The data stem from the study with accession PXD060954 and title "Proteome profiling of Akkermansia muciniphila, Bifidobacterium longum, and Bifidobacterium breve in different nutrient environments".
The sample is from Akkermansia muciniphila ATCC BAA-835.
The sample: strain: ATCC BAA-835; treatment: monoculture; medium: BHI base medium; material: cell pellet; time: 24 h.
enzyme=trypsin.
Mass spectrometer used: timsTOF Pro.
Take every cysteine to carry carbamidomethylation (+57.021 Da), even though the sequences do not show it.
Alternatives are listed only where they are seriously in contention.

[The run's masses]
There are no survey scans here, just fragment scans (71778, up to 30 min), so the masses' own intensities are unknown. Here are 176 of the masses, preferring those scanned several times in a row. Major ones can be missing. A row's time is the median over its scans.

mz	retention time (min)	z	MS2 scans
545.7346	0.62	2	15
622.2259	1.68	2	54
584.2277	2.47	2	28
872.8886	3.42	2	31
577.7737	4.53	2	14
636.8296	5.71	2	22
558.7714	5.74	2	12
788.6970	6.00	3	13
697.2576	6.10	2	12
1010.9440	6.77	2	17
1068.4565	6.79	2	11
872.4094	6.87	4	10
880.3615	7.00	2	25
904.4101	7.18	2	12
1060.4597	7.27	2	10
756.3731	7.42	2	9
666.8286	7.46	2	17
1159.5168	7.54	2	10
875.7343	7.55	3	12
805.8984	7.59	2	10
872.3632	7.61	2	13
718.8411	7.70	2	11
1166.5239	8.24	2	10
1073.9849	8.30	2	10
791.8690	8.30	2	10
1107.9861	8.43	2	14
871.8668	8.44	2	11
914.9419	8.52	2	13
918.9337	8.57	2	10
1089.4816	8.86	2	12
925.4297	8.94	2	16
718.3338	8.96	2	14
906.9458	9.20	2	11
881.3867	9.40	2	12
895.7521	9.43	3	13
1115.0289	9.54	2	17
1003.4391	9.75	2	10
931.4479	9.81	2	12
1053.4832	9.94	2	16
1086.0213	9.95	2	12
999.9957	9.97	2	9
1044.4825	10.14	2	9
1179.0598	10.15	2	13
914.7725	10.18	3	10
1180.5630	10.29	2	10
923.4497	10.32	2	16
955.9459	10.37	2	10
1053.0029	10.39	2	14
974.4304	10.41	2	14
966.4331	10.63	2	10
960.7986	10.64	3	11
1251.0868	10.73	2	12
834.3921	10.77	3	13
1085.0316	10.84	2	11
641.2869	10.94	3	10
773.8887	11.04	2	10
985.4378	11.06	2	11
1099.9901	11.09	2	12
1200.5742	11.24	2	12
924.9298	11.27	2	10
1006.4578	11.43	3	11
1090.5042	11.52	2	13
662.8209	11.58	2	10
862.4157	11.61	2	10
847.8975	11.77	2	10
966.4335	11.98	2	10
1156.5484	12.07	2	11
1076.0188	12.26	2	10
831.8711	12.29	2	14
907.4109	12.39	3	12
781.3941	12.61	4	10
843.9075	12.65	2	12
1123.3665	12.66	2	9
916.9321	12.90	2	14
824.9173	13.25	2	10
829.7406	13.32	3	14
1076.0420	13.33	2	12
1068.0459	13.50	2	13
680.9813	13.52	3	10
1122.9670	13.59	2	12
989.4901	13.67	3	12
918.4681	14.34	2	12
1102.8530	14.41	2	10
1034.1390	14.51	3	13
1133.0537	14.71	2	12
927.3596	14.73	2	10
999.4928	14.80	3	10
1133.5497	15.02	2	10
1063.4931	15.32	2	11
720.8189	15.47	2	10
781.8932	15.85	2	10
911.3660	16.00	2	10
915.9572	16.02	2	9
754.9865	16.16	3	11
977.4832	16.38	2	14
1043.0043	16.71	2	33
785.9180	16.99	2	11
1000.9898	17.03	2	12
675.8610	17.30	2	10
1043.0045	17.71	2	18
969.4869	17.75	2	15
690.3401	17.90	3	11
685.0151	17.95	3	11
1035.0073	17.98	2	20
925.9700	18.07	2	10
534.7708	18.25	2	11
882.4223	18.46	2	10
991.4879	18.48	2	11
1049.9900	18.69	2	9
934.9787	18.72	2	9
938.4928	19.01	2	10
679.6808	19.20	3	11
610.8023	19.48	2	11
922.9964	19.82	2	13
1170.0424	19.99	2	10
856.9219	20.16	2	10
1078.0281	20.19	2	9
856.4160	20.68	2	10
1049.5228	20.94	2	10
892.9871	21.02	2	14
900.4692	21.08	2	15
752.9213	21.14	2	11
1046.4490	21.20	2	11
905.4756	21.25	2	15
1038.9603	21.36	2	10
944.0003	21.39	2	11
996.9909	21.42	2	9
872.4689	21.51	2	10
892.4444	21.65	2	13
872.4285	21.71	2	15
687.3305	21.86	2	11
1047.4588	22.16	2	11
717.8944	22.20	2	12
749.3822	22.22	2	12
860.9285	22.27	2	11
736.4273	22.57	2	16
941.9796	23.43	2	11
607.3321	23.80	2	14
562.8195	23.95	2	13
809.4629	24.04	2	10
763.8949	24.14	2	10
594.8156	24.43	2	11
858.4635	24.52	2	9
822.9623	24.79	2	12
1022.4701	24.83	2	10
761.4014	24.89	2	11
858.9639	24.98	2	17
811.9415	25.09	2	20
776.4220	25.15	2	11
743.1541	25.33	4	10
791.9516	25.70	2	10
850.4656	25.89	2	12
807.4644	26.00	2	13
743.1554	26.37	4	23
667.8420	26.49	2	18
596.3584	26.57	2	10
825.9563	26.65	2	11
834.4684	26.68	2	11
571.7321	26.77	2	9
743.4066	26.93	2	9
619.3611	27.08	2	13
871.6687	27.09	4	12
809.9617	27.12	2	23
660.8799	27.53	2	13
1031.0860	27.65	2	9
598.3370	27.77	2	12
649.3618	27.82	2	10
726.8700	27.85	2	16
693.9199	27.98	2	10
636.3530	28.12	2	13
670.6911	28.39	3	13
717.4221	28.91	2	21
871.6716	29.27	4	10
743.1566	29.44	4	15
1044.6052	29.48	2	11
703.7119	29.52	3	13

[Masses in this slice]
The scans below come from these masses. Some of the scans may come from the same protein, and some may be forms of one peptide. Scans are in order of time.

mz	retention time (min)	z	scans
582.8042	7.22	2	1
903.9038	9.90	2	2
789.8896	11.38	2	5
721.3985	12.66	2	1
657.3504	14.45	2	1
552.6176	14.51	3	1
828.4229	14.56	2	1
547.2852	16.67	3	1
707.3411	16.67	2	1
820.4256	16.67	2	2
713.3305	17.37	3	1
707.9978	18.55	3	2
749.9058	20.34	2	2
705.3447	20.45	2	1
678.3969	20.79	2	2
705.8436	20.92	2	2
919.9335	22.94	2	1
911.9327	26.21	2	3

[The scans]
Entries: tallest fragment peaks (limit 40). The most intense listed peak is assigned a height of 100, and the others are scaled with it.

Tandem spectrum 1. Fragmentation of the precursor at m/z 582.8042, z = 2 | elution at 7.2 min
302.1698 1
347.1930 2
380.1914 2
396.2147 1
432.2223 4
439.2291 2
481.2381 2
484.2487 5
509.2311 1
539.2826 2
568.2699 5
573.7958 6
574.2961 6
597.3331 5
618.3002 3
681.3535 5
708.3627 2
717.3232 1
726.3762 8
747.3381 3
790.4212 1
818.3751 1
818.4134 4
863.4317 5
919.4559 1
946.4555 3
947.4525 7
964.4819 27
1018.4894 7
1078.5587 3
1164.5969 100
Call: SITHELHEAK (99%)
From: DNA gyrase subunit B (gyrB, B2URM5)
Annotated peaks: {"302.1698": "b3", "347.1930": "y3", "380.1914": "HEL internal", "432.2223": "y7++", "439.2291": "b4", "481.2381": "ITHE internal", "484.2487": "y4", "509.2311": "ELHE internal", "539.2826": "y9++", "568.2699": "b5", "573.7958": "precursor-H2O++", "574.2961": "precursor-H2O++ isotope", "597.3331": "y5", "681.3535": "b6", "708.3627": "y6-H2O", "726.3762": "y6", "790.4212": "a7", "818.4134": "b7", "863.4317": "y7", "919.4559": "a8", "947.4525": "b8", "964.4819": "y8", "1018.4894": "b9", "1164.5969": "precursor"}

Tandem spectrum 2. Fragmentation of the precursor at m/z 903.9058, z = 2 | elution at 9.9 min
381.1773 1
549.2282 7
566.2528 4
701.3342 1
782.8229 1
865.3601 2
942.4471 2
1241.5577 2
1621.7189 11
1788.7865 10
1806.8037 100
Call: QGEDKCFEGSTHNGIK (60%)
From: Uncharacterized protein (AMLFYP55_02577, A0A6N2TG18), if the peptide is right
Annotated peaks: {"865.3601": "b7", "942.4471": "y9", "1621.7189": "y14", "1806.8037": "precursor"}

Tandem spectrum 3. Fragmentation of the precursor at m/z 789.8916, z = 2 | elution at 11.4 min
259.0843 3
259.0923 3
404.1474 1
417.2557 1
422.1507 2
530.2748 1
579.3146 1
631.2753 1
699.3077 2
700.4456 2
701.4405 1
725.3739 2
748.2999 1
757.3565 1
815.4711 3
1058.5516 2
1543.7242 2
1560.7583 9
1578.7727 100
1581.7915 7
Call: EEYVQDDVALNRK (90%)
From: DNA gyrase subunit B (gyrB, B2URM5)
Annotated peaks: {"259.0923": "b2", "404.1474": "b3-H2O", "417.2557": "y3", "422.1507": "b3", "579.3146": "y10++", "631.2753": "b5-H2O", "700.4456": "y6", "725.3739": "y12++", "815.4711": "y7", "1058.5516": "y9", "1578.7727": "precursor"}

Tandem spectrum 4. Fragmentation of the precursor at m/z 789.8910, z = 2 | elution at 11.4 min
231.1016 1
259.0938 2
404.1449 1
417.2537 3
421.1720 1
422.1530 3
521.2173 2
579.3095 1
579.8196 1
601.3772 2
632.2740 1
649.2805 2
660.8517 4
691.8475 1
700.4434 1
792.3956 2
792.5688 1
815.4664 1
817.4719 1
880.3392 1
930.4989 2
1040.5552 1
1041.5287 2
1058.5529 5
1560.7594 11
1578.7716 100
Same precursor as scan 3 and at about the same time. The peaks in common include that scan's b2, b3, y3, y6, y7, y9 and y10++.
Call: EEYVQDDVALNRK (99%)
From: DNA gyrase subunit B (gyrB, B2URM5)
Annotated peaks: {"231.1016": "a2", "259.0938": "b2", "404.1449": "b3-H2O", "417.2537": "y3", "422.1530": "b3", "521.2173": "b4", "579.3095": "y10++", "601.3772": "y5", "649.2805": "b5", "660.8517": "y11++", "700.4434": "y6", "815.4664": "y7", "930.4989": "y8", "1040.5552": "y9-H2O", "1041.5287": "y9-NH3", "1058.5529": "y9", "1578.7716": "precursor"}

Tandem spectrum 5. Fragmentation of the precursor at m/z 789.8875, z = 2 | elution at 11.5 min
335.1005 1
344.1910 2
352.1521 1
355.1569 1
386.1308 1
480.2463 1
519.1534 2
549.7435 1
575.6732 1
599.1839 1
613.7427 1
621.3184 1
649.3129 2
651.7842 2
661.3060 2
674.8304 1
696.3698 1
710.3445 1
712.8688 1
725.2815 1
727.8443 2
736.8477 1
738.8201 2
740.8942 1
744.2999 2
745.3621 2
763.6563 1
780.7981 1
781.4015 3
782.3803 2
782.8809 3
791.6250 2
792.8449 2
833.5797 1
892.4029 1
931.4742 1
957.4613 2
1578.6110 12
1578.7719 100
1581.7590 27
Call: KEEYVQDDVALNR (60%)
From: DNA gyrase subunit B (gyrB, B2URM5), if the peptide is right
Annotated peaks: {"344.1910": "y6++", "649.3129": "b5", "892.4029": "b7", "1578.7719": "precursor"}

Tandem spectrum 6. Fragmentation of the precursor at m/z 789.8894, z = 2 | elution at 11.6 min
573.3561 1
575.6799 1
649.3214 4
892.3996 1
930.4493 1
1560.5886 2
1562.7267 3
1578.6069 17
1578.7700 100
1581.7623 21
Call: KEEYVQDDVALNR (60%)
From: DNA gyrase subunit B (gyrB, B2URM5), if the peptide is right
Annotated peaks: {"649.3214": "b5", "892.3996": "b7", "930.4493": "y8", "1578.7700": "precursor"}

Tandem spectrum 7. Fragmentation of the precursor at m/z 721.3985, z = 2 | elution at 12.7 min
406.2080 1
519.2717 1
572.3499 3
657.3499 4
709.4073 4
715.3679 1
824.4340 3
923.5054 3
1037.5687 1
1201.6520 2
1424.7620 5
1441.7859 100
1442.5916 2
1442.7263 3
Call: KNYIVDHALNVR (99%)
From: DNA gyrase subunit B (gyrB, B2URM5)
Annotated peaks: {"406.2080": "b3", "519.2717": "b9-NH3++", "572.3499": "y5", "657.3499": "y11++", "709.4073": "y6", "715.3679": "b6-H2O", "824.4340": "y7", "923.5054": "y8", "1441.7859": "precursor"}

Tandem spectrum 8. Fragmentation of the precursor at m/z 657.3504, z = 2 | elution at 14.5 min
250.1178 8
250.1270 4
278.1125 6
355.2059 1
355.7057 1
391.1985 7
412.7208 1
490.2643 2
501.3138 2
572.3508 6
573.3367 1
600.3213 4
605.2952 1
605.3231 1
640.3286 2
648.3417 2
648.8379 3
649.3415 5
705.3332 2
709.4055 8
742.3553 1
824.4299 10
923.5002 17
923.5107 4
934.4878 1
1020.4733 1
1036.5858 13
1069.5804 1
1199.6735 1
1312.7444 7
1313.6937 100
Relative to scan 7, this peptide measures about 128.10 Da lighter. Recurring here: scan 7's y5, y6, y7 and y8. Shifted by that mass: that scan's b3 to 278.1125 (b2 here).
Call: NYIVDHALNVR (99%)
From: DNA gyrase subunit B (gyrB, B2URM5)
Annotated peaks: {"250.1178": "a2", "278.1125": "b2", "355.2059": "y6++", "391.1985": "b3", "412.7208": "y7++", "490.2643": "b4", "501.3138": "y4", "572.3508": "y5", "600.3213": "y10++", "605.2952": "b5", "648.3417": "precursor-H2O++", "648.8379": "precursor-NH3++", "709.4055": "y6", "742.3553": "b6", "824.4299": "y7", "923.5107": "y8", "1036.5858": "y9", "1199.6735": "y10", "1313.6937": "precursor"}

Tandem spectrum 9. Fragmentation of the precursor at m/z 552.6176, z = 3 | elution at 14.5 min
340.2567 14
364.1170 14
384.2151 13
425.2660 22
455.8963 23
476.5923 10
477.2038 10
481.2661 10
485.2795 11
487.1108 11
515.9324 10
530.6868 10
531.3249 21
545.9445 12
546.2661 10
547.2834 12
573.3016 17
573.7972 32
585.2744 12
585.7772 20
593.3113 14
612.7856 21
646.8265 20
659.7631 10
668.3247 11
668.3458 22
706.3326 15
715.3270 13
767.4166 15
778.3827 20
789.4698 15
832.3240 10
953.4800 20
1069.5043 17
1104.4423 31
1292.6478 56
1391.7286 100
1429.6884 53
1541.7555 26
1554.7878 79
Call: IIIM(ox)TDADVDGAHIR (99%)
From: DNA gyrase subunit B (gyrB, B2URM5)
Annotated peaks: {"340.2567": "b3", "364.1170": "M(ox)TD internal", "384.2151": "y7++", "425.2660": "y3", "477.2038": "IM(ox)TD internal", "585.2744": "y11++", "668.3458": "y6", "706.3326": "y13-H2O++", "715.3270": "y13++", "767.4166": "y7", "953.4800": "y9", "1429.6884": "y13"}

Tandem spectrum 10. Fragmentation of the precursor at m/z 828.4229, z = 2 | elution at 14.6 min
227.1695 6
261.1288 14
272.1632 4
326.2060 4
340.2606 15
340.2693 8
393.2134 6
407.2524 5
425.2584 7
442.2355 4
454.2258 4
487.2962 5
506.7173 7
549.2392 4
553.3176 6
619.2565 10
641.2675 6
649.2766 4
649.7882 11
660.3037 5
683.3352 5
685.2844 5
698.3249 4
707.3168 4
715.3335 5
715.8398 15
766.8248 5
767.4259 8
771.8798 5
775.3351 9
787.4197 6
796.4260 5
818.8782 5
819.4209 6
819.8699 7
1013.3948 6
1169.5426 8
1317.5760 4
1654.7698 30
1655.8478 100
The same neutral mass as scan 9, in a different charge state and at about the same time. The peaks in common include scan 9's b3, y3, y7 and y13++.
Call: IIIM(ox)TDADVDGAHIR (99%)
From: DNA gyrase subunit B (gyrB, B2URM5)
Annotated peaks: {"340.2606": "b3", "407.2524": "y3-H2O", "425.2584": "y3", "487.2962": "b4", "553.3176": "y5", "649.7882": "y12-H2O++", "683.3352": "y13-CH4SO++", "715.3335": "y13++", "767.4259": "y7", "771.8798": "y14++", "796.4260": "precursor-CH4SO++", "819.4209": "precursor-H2O++", "1169.5426": "y11"}

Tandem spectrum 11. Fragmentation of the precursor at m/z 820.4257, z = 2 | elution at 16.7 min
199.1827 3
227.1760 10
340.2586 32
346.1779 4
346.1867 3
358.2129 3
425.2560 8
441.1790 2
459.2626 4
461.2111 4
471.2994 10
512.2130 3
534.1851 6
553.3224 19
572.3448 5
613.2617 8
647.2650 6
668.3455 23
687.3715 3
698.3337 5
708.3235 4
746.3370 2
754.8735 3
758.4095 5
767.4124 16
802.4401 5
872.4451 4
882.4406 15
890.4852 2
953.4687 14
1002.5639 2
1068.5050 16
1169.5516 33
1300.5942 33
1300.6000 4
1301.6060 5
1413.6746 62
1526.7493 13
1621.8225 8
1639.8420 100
Against scan 9, this peptide measures about 15.99 Da lighter. Recurring here: that scan's b3, y3, y6, y7 and y9. Moved by the same mass: that scan's y13 to 1413.6746.
Call: IIIMTDADVDGAHIR (99%)
From: DNA gyrase subunit B (gyrB, B2URM5)
Annotated peaks: {"199.1827": "a2", "227.1760": "b2", "340.2586": "b3", "346.1779": "IMT internal", "358.2129": "IIM internal", "425.2560": "y3", "459.2626": "IIMT internal", "471.2994": "b4", "553.3224": "y5", "572.3448": "b5", "668.3455": "y6", "687.3715": "b6", "698.3337": "y13-H2O++", "754.8735": "y14-H2O++", "758.4095": "b7", "767.4124": "y7", "882.4406": "y8", "953.4687": "y9", "1068.5050": "y10", "1169.5516": "y11", "1300.5942": "y12", "1301.6060": "y12 isotope", "1413.6746": "y13", "1526.7493": "y14", "1639.8420": "precursor"}

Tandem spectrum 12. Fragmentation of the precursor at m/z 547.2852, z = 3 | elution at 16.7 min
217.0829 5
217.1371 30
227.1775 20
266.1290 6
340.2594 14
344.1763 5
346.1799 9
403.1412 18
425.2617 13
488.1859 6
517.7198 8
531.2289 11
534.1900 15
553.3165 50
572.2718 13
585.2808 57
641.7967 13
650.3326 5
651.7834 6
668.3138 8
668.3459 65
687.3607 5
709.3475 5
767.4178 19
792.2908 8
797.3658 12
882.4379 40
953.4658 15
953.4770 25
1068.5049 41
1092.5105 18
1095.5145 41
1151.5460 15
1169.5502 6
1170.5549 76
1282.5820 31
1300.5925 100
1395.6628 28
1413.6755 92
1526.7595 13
Same neutral mass as scan 11, in a different charge state and at about the same time. The peaks in common include that scan's y7, y8, y9, y10, y11, y12, y13 and y14.
Call: IIIMTDADVDGAHIR (99%)
From: DNA gyrase subunit B (gyrB, B2URM5)
Annotated peaks: {"217.0829": "TD internal", "227.1775": "b2", "340.2594": "b3", "346.1799": "IMT internal", "425.2617": "y3", "553.3165": "y5", "585.2808": "y11++", "641.7967": "y12-H2O++", "650.3326": "y6-H2O", "668.3459": "y6", "767.4178": "y7", "882.4379": "y8", "953.4770": "y9", "1068.5049": "y10", "1151.5460": "y11-H2O", "1169.5502": "y11", "1282.5820": "y12-H2O", "1300.5925": "y12", "1395.6628": "y13-H2O", "1413.6755": "y13", "1526.7595": "y14"}

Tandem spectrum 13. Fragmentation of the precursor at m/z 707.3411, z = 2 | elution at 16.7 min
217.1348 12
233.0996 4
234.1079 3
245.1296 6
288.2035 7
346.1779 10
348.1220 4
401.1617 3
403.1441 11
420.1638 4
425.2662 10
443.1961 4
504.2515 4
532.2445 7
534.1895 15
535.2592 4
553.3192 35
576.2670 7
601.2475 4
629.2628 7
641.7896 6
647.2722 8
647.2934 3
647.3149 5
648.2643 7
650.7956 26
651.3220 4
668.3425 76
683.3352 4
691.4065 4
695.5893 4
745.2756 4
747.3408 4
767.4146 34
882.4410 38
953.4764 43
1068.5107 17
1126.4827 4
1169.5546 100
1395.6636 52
Relative to scan 12, this peptide measures about 226.17 Da lighter. Shared peaks include that scan's y3, y5, y6, y7, y8, y9, y10 and y11.
Call: IMTDADVDGAHIR (99%)
From: DNA gyrase subunit B (gyrB, B2URM5)
Annotated peaks: {"217.1348": "a2", "245.1296": "b2", "288.2035": "y2", "346.1779": "b3", "348.1220": "MTD internal", "403.1441": "TDAD internal", "425.2662": "y3", "443.1961": "b4-H2O", "504.2515": "a5", "532.2445": "b5", "553.3192": "y5", "576.2670": "y11-H2O++", "629.2628": "b6-H2O", "641.7896": "y12-H2O++", "647.2722": "b6", "650.7956": "y12++", "651.3220": "y6-NH3", "668.3425": "y6", "767.4146": "y7", "882.4410": "y8", "953.4764": "y9", "1068.5107": "y10", "1126.4827": "b11", "1169.5546": "y11"}

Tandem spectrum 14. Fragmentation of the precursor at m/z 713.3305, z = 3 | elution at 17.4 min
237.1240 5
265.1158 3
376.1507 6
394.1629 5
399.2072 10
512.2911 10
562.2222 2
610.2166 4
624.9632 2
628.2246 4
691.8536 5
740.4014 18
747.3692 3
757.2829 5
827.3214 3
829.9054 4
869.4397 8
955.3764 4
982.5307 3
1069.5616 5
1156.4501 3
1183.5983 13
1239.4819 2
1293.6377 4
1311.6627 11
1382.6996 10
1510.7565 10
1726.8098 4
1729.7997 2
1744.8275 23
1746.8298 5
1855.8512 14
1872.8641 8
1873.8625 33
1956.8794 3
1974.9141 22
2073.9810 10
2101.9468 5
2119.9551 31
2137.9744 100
Call: YTESM(ox)QAQGGSLEDLLSHR (99%)
From: DNA gyrase subunit B (gyrB, B2URM5)
Annotated peaks: {"237.1240": "a2", "265.1158": "b2", "376.1507": "b3-H2O", "394.1629": "b3", "399.2072": "y3", "512.2911": "y4", "610.2166": "b5-H2O", "628.2246": "b5", "691.8536": "y13++", "740.4014": "y6", "747.3692": "y14-NH3++", "827.3214": "b7", "869.4397": "y7", "955.3764": "b8", "982.5307": "y8", "1069.5616": "y9", "1156.4501": "b11", "1183.5983": "y11", "1293.6377": "y12-H2O", "1311.6627": "y12", "1382.6996": "y13", "1510.7565": "y14", "1726.8098": "y16-H2O", "1744.8275": "y16", "1855.8512": "y17-H2O", "1873.8625": "y17", "1956.8794": "y18-H2O", "1974.9141": "y18", "2137.9744": "precursor"}

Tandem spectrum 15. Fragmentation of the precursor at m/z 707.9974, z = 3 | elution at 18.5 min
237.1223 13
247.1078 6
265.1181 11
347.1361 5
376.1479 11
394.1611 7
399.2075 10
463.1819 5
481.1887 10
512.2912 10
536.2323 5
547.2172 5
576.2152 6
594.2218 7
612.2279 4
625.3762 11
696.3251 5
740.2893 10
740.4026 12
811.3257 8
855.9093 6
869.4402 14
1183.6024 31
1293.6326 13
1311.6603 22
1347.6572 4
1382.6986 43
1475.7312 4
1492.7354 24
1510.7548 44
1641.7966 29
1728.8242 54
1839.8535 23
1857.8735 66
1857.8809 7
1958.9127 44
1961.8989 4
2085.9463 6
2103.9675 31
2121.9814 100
Against scan 14, the neutral mass is about 16.00 Da lighter. Shared peaks include scan 14's y3, y4, y6, y7, y11, y12, y13 and y14. Moved by the same mass: scan 14's b5 to 612.2279, b7 to 811.3257, y16 to 1728.8242, y17 to 1857.8735, y18 to 1958.9127.
Call: YTESMQAQGGSLEDLLSHR (99%)
From: DNA gyrase subunit B (gyrB, B2URM5)
Annotated peaks: {"237.1223": "a2", "247.1078": "b2-H2O", "265.1181": "b2", "347.1361": "SMQ internal", "376.1479": "b3-H2O", "394.1611": "b3", "399.2075": "y3", "463.1819": "b4-H2O", "481.1887": "b4", "512.2912": "y4", "594.2218": "b5-H2O", "612.2279": "b5", "625.3762": "y5", "740.2893": "b6", "740.4026": "y6", "811.3257": "b7", "855.9093": "y16-H2O++", "869.4402": "y7", "1183.6024": "y11", "1311.6603": "y12", "1382.6986": "y13", "1492.7354": "y14-H2O", "1510.7548": "y14", "1641.7966": "y15", "1728.8242": "y16", "1839.8535": "y17-H2O", "1857.8735": "y17", "1958.9127": "y18", "2121.9814": "precursor"}

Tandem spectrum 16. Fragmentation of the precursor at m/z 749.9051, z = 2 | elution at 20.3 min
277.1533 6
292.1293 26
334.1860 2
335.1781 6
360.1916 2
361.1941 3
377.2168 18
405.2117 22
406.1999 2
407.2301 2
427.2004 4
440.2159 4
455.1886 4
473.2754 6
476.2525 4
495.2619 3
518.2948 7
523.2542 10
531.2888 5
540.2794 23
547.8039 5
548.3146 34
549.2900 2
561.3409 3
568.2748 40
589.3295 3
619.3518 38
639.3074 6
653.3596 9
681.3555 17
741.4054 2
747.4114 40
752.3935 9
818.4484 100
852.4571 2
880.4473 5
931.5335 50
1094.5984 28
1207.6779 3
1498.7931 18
Call: AGYLYIAQAPLYR (99%)
From: DNA gyrase subunit B (gyrB, B2URM5)
Annotated peaks: {"277.1533": "YL internal", "292.1293": "b3", "377.2168": "a4", "405.2117": "b4", "440.2159": "YLY internal", "531.2888": "y4-NH3", "540.2794": "a5", "547.8039": "y9++", "548.3146": "y4", "568.2748": "b5", "619.3518": "y5", "653.3596": "a6", "681.3555": "b6", "747.4114": "y6", "752.3935": "b7", "818.4484": "y7", "852.4571": "a8", "880.4473": "b8", "931.5335": "y8", "1094.5984": "y9", "1207.6779": "y10", "1498.7931": "precursor"}

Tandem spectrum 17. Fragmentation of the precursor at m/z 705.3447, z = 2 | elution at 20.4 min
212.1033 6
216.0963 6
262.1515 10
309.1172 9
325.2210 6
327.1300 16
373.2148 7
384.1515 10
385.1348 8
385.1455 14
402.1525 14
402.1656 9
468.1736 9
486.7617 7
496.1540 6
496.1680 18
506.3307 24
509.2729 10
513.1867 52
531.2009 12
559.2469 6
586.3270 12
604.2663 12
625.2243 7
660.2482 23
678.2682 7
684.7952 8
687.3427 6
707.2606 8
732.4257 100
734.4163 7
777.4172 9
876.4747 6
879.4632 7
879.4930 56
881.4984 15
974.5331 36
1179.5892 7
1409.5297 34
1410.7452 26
Call: ETNGEFPEFLVK (90%)
From: DNA gyrase subunit B (gyrB, B2URM5)
Annotated peaks: {"216.0963": "TN internal", "327.1300": "b3-H2O", "384.1515": "b4-H2O", "385.1348": "b4-NH3", "506.3307": "y4", "513.1867": "b5-H2O", "531.2009": "b5", "678.2682": "b6", "732.4257": "y6", "879.4930": "y7", "1179.5892": "y10"}

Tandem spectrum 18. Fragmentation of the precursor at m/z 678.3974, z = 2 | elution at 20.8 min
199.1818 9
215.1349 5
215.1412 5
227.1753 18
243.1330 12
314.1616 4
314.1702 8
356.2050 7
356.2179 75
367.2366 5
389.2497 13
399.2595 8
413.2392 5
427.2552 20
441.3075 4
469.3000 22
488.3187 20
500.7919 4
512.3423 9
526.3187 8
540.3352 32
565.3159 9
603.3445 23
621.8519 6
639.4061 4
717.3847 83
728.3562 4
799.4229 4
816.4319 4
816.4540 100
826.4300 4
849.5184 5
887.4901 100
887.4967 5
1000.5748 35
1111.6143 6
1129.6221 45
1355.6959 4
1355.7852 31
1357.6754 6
Call: LIELAVNDVTLR (99%)
From: DNA gyrase subunit B (gyrB, B2URM5)
Annotated peaks: {"199.1818": "a2", "227.1753": "b2", "243.1330": "IE internal", "314.1702": "ELA internal", "356.2179": "b3", "389.2497": "y3", "413.2392": "ELAV internal", "427.2552": "IELA internal", "441.3075": "a4", "469.3000": "b4", "488.3187": "y4", "500.7919": "y9++", "512.3423": "a5", "540.3352": "b5", "565.3159": "y10++", "603.3445": "y5", "621.8519": "y11++", "639.4061": "b6", "717.3847": "y6", "799.4229": "y7-NH3", "816.4540": "y7", "887.4967": "y8", "1000.5748": "y9", "1111.6143": "y10-H2O", "1129.6221": "y10", "1355.7852": "precursor"}

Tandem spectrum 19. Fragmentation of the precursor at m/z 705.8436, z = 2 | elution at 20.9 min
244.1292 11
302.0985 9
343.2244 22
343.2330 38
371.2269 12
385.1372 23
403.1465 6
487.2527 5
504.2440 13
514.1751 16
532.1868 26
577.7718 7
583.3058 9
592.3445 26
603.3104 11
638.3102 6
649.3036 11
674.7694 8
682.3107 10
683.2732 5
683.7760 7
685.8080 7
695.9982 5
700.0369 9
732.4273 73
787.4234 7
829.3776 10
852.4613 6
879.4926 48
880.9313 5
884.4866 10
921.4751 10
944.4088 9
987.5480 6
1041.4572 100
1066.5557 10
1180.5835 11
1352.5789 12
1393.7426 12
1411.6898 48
Relative to scan 17, this peptide measures about 1.00 Da heavier. Shared peaks include that scan's y6 and y7. Shifted by that mass: scan 17's b5 to 532.1868, y10 to 1180.5835.
Call: ETN(deam)GEFPEFLVK (75%)
From: DNA gyrase subunit B (gyrB, B2URM5), if the peptide is right
Annotated peaks: {"302.0985": "N(deam)GE internal", "385.1372": "b4-H2O", "403.1465": "b4", "487.2527": "PEFL internal", "514.1751": "b5-H2O", "532.1868": "b5", "732.4273": "y6", "879.4926": "y7", "1180.5835": "y10"}

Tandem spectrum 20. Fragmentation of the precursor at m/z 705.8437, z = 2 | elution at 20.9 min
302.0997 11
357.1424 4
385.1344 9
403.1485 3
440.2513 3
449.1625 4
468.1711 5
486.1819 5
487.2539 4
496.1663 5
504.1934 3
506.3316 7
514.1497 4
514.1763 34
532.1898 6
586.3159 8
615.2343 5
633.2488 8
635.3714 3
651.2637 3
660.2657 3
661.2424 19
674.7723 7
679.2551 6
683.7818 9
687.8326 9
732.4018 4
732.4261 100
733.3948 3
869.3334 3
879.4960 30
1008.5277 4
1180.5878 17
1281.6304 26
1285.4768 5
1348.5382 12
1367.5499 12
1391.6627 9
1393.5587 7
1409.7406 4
Against scan 17, the neutral mass is about 1.00 Da heavier. Shared peaks include scan 17's y4, y6 and y7. Moved by the same mass: scan 17's b5 to 532.1898, b6 to 679.2551, y10 to 1180.5878.
Call: ETN(deam)GEFPEFLVK (98%)
From: DNA gyrase subunit B (gyrB, B2URM5)
Annotated peaks: {"302.0997": "N(deam)GE internal", "385.1344": "b4-H2O", "403.1485": "b4", "440.2513": "y7++", "449.1625": "N(deam)GEF internal", "487.2539": "PEFL internal", "504.1934": "a5", "506.3316": "y4", "514.1763": "b5-H2O", "532.1898": "b5", "635.3714": "y5", "651.2637": "a6", "661.2424": "b6-H2O", "679.2551": "b6", "732.4261": "y6", "879.4960": "y7", "1008.5277": "y8", "1180.5878": "y10", "1281.6304": "y11"}

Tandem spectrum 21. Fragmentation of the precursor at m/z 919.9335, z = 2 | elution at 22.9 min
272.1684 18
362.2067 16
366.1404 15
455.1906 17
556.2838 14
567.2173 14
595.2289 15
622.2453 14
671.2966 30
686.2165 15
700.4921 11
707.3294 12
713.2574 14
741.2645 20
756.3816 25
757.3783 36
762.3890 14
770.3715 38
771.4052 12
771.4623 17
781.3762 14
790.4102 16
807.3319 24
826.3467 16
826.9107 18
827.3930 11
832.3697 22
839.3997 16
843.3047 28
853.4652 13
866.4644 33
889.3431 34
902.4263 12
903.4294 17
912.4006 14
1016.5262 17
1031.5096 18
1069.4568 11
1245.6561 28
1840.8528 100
Call: ADEMFTILM(ox)GDVVEPR (90%)
From: DNA gyrase subunit B (gyrB, B2URM5)
Annotated peaks: {"762.3890": "y13++", "771.4052": "y7", "826.9107": "y14++", "903.4294": "b8-H2O", "1245.6561": "y11"}

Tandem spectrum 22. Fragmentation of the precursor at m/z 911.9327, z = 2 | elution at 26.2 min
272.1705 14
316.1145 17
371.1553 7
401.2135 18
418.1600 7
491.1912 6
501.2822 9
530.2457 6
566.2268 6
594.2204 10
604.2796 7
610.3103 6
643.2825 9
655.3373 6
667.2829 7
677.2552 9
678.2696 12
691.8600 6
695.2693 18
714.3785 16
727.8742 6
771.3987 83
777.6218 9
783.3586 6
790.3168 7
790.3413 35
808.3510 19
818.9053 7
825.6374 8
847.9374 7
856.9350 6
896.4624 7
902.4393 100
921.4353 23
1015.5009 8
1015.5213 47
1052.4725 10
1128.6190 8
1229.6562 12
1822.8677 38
Against scan 21, this peptide measures about 16.00 Da lighter. The peaks in common include that scan's y7. Shifted by that mass, divided by the ion's charge: that scan's y11 to 1229.6562, y14++ to 818.9053.
Call: ADEMFTILMGDVVEPR (99%)
From: DNA gyrase subunit B (gyrB, B2URM5)
Annotated peaks: {"272.1705": "y2", "316.1145": "b3", "401.2135": "y3", "566.2268": "a5", "594.2204": "b5", "677.2552": "b6-H2O", "695.2693": "b6", "714.3785": "y6", "771.3987": "y7", "790.3413": "b7-H2O", "808.3510": "b7", "818.9053": "y14++", "902.4393": "y8", "921.4353": "b8", "1015.5213": "y9", "1052.4725": "b9", "1128.6190": "y10", "1229.6562": "y11", "1822.8677": "precursor"}

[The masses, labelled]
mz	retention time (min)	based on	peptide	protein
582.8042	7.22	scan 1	SITHELHEAK	gyrB
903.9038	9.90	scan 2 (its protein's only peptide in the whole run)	QGEDKCFEGSTHNGIK (uncertain)	Uncharacterized protein (A0A6N2TG18), if the peptide is right (rests on one peptide)
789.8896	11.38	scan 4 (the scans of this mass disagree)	EEYVQDDVALNRK	gyrB
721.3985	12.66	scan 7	KNYIVDHALNVR	gyrB
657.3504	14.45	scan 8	NYIVDHALNVR	gyrB
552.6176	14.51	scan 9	IIIM(ox)TDADVDGAHIR	gyrB
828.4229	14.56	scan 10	IIIM(ox)TDADVDGAHIR	gyrB
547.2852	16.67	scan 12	IIIMTDADVDGAHIR	gyrB
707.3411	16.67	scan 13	IMTDADVDGAHIR	gyrB
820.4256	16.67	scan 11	IIIMTDADVDGAHIR	gyrB
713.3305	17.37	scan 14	YTESM(ox)QAQGGSLEDLLSHR	gyrB
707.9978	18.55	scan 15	YTESMQAQGGSLEDLLSHR	gyrB
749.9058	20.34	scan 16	AGYLYIAQAPLYR	gyrB
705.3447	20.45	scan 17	ETNGEFPEFLVK	gyrB
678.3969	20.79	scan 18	LIELAVNDVTLR	gyrB
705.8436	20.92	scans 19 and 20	ETN(deam)GEFPEFLVK	gyrB
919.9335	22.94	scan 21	ADEMFTILM(ox)GDVVEPR	gyrB
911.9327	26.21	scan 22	ADEMFTILMGDVVEPR	gyrB

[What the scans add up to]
- Scans 1, 3, 4, 7, 8, 9, 10, 11, 12, 13, 14, 15, 16, 17, 18, 20, 21 and 22: 11 peptides of DNA gyrase subunit B (gyrB, B2URM5). These scans cover residues 527-541, 558-570, 577-601, 627-657, 711-720 and 821-848 of its 852 residues. Scans 5, 6 and 19 may belong here too.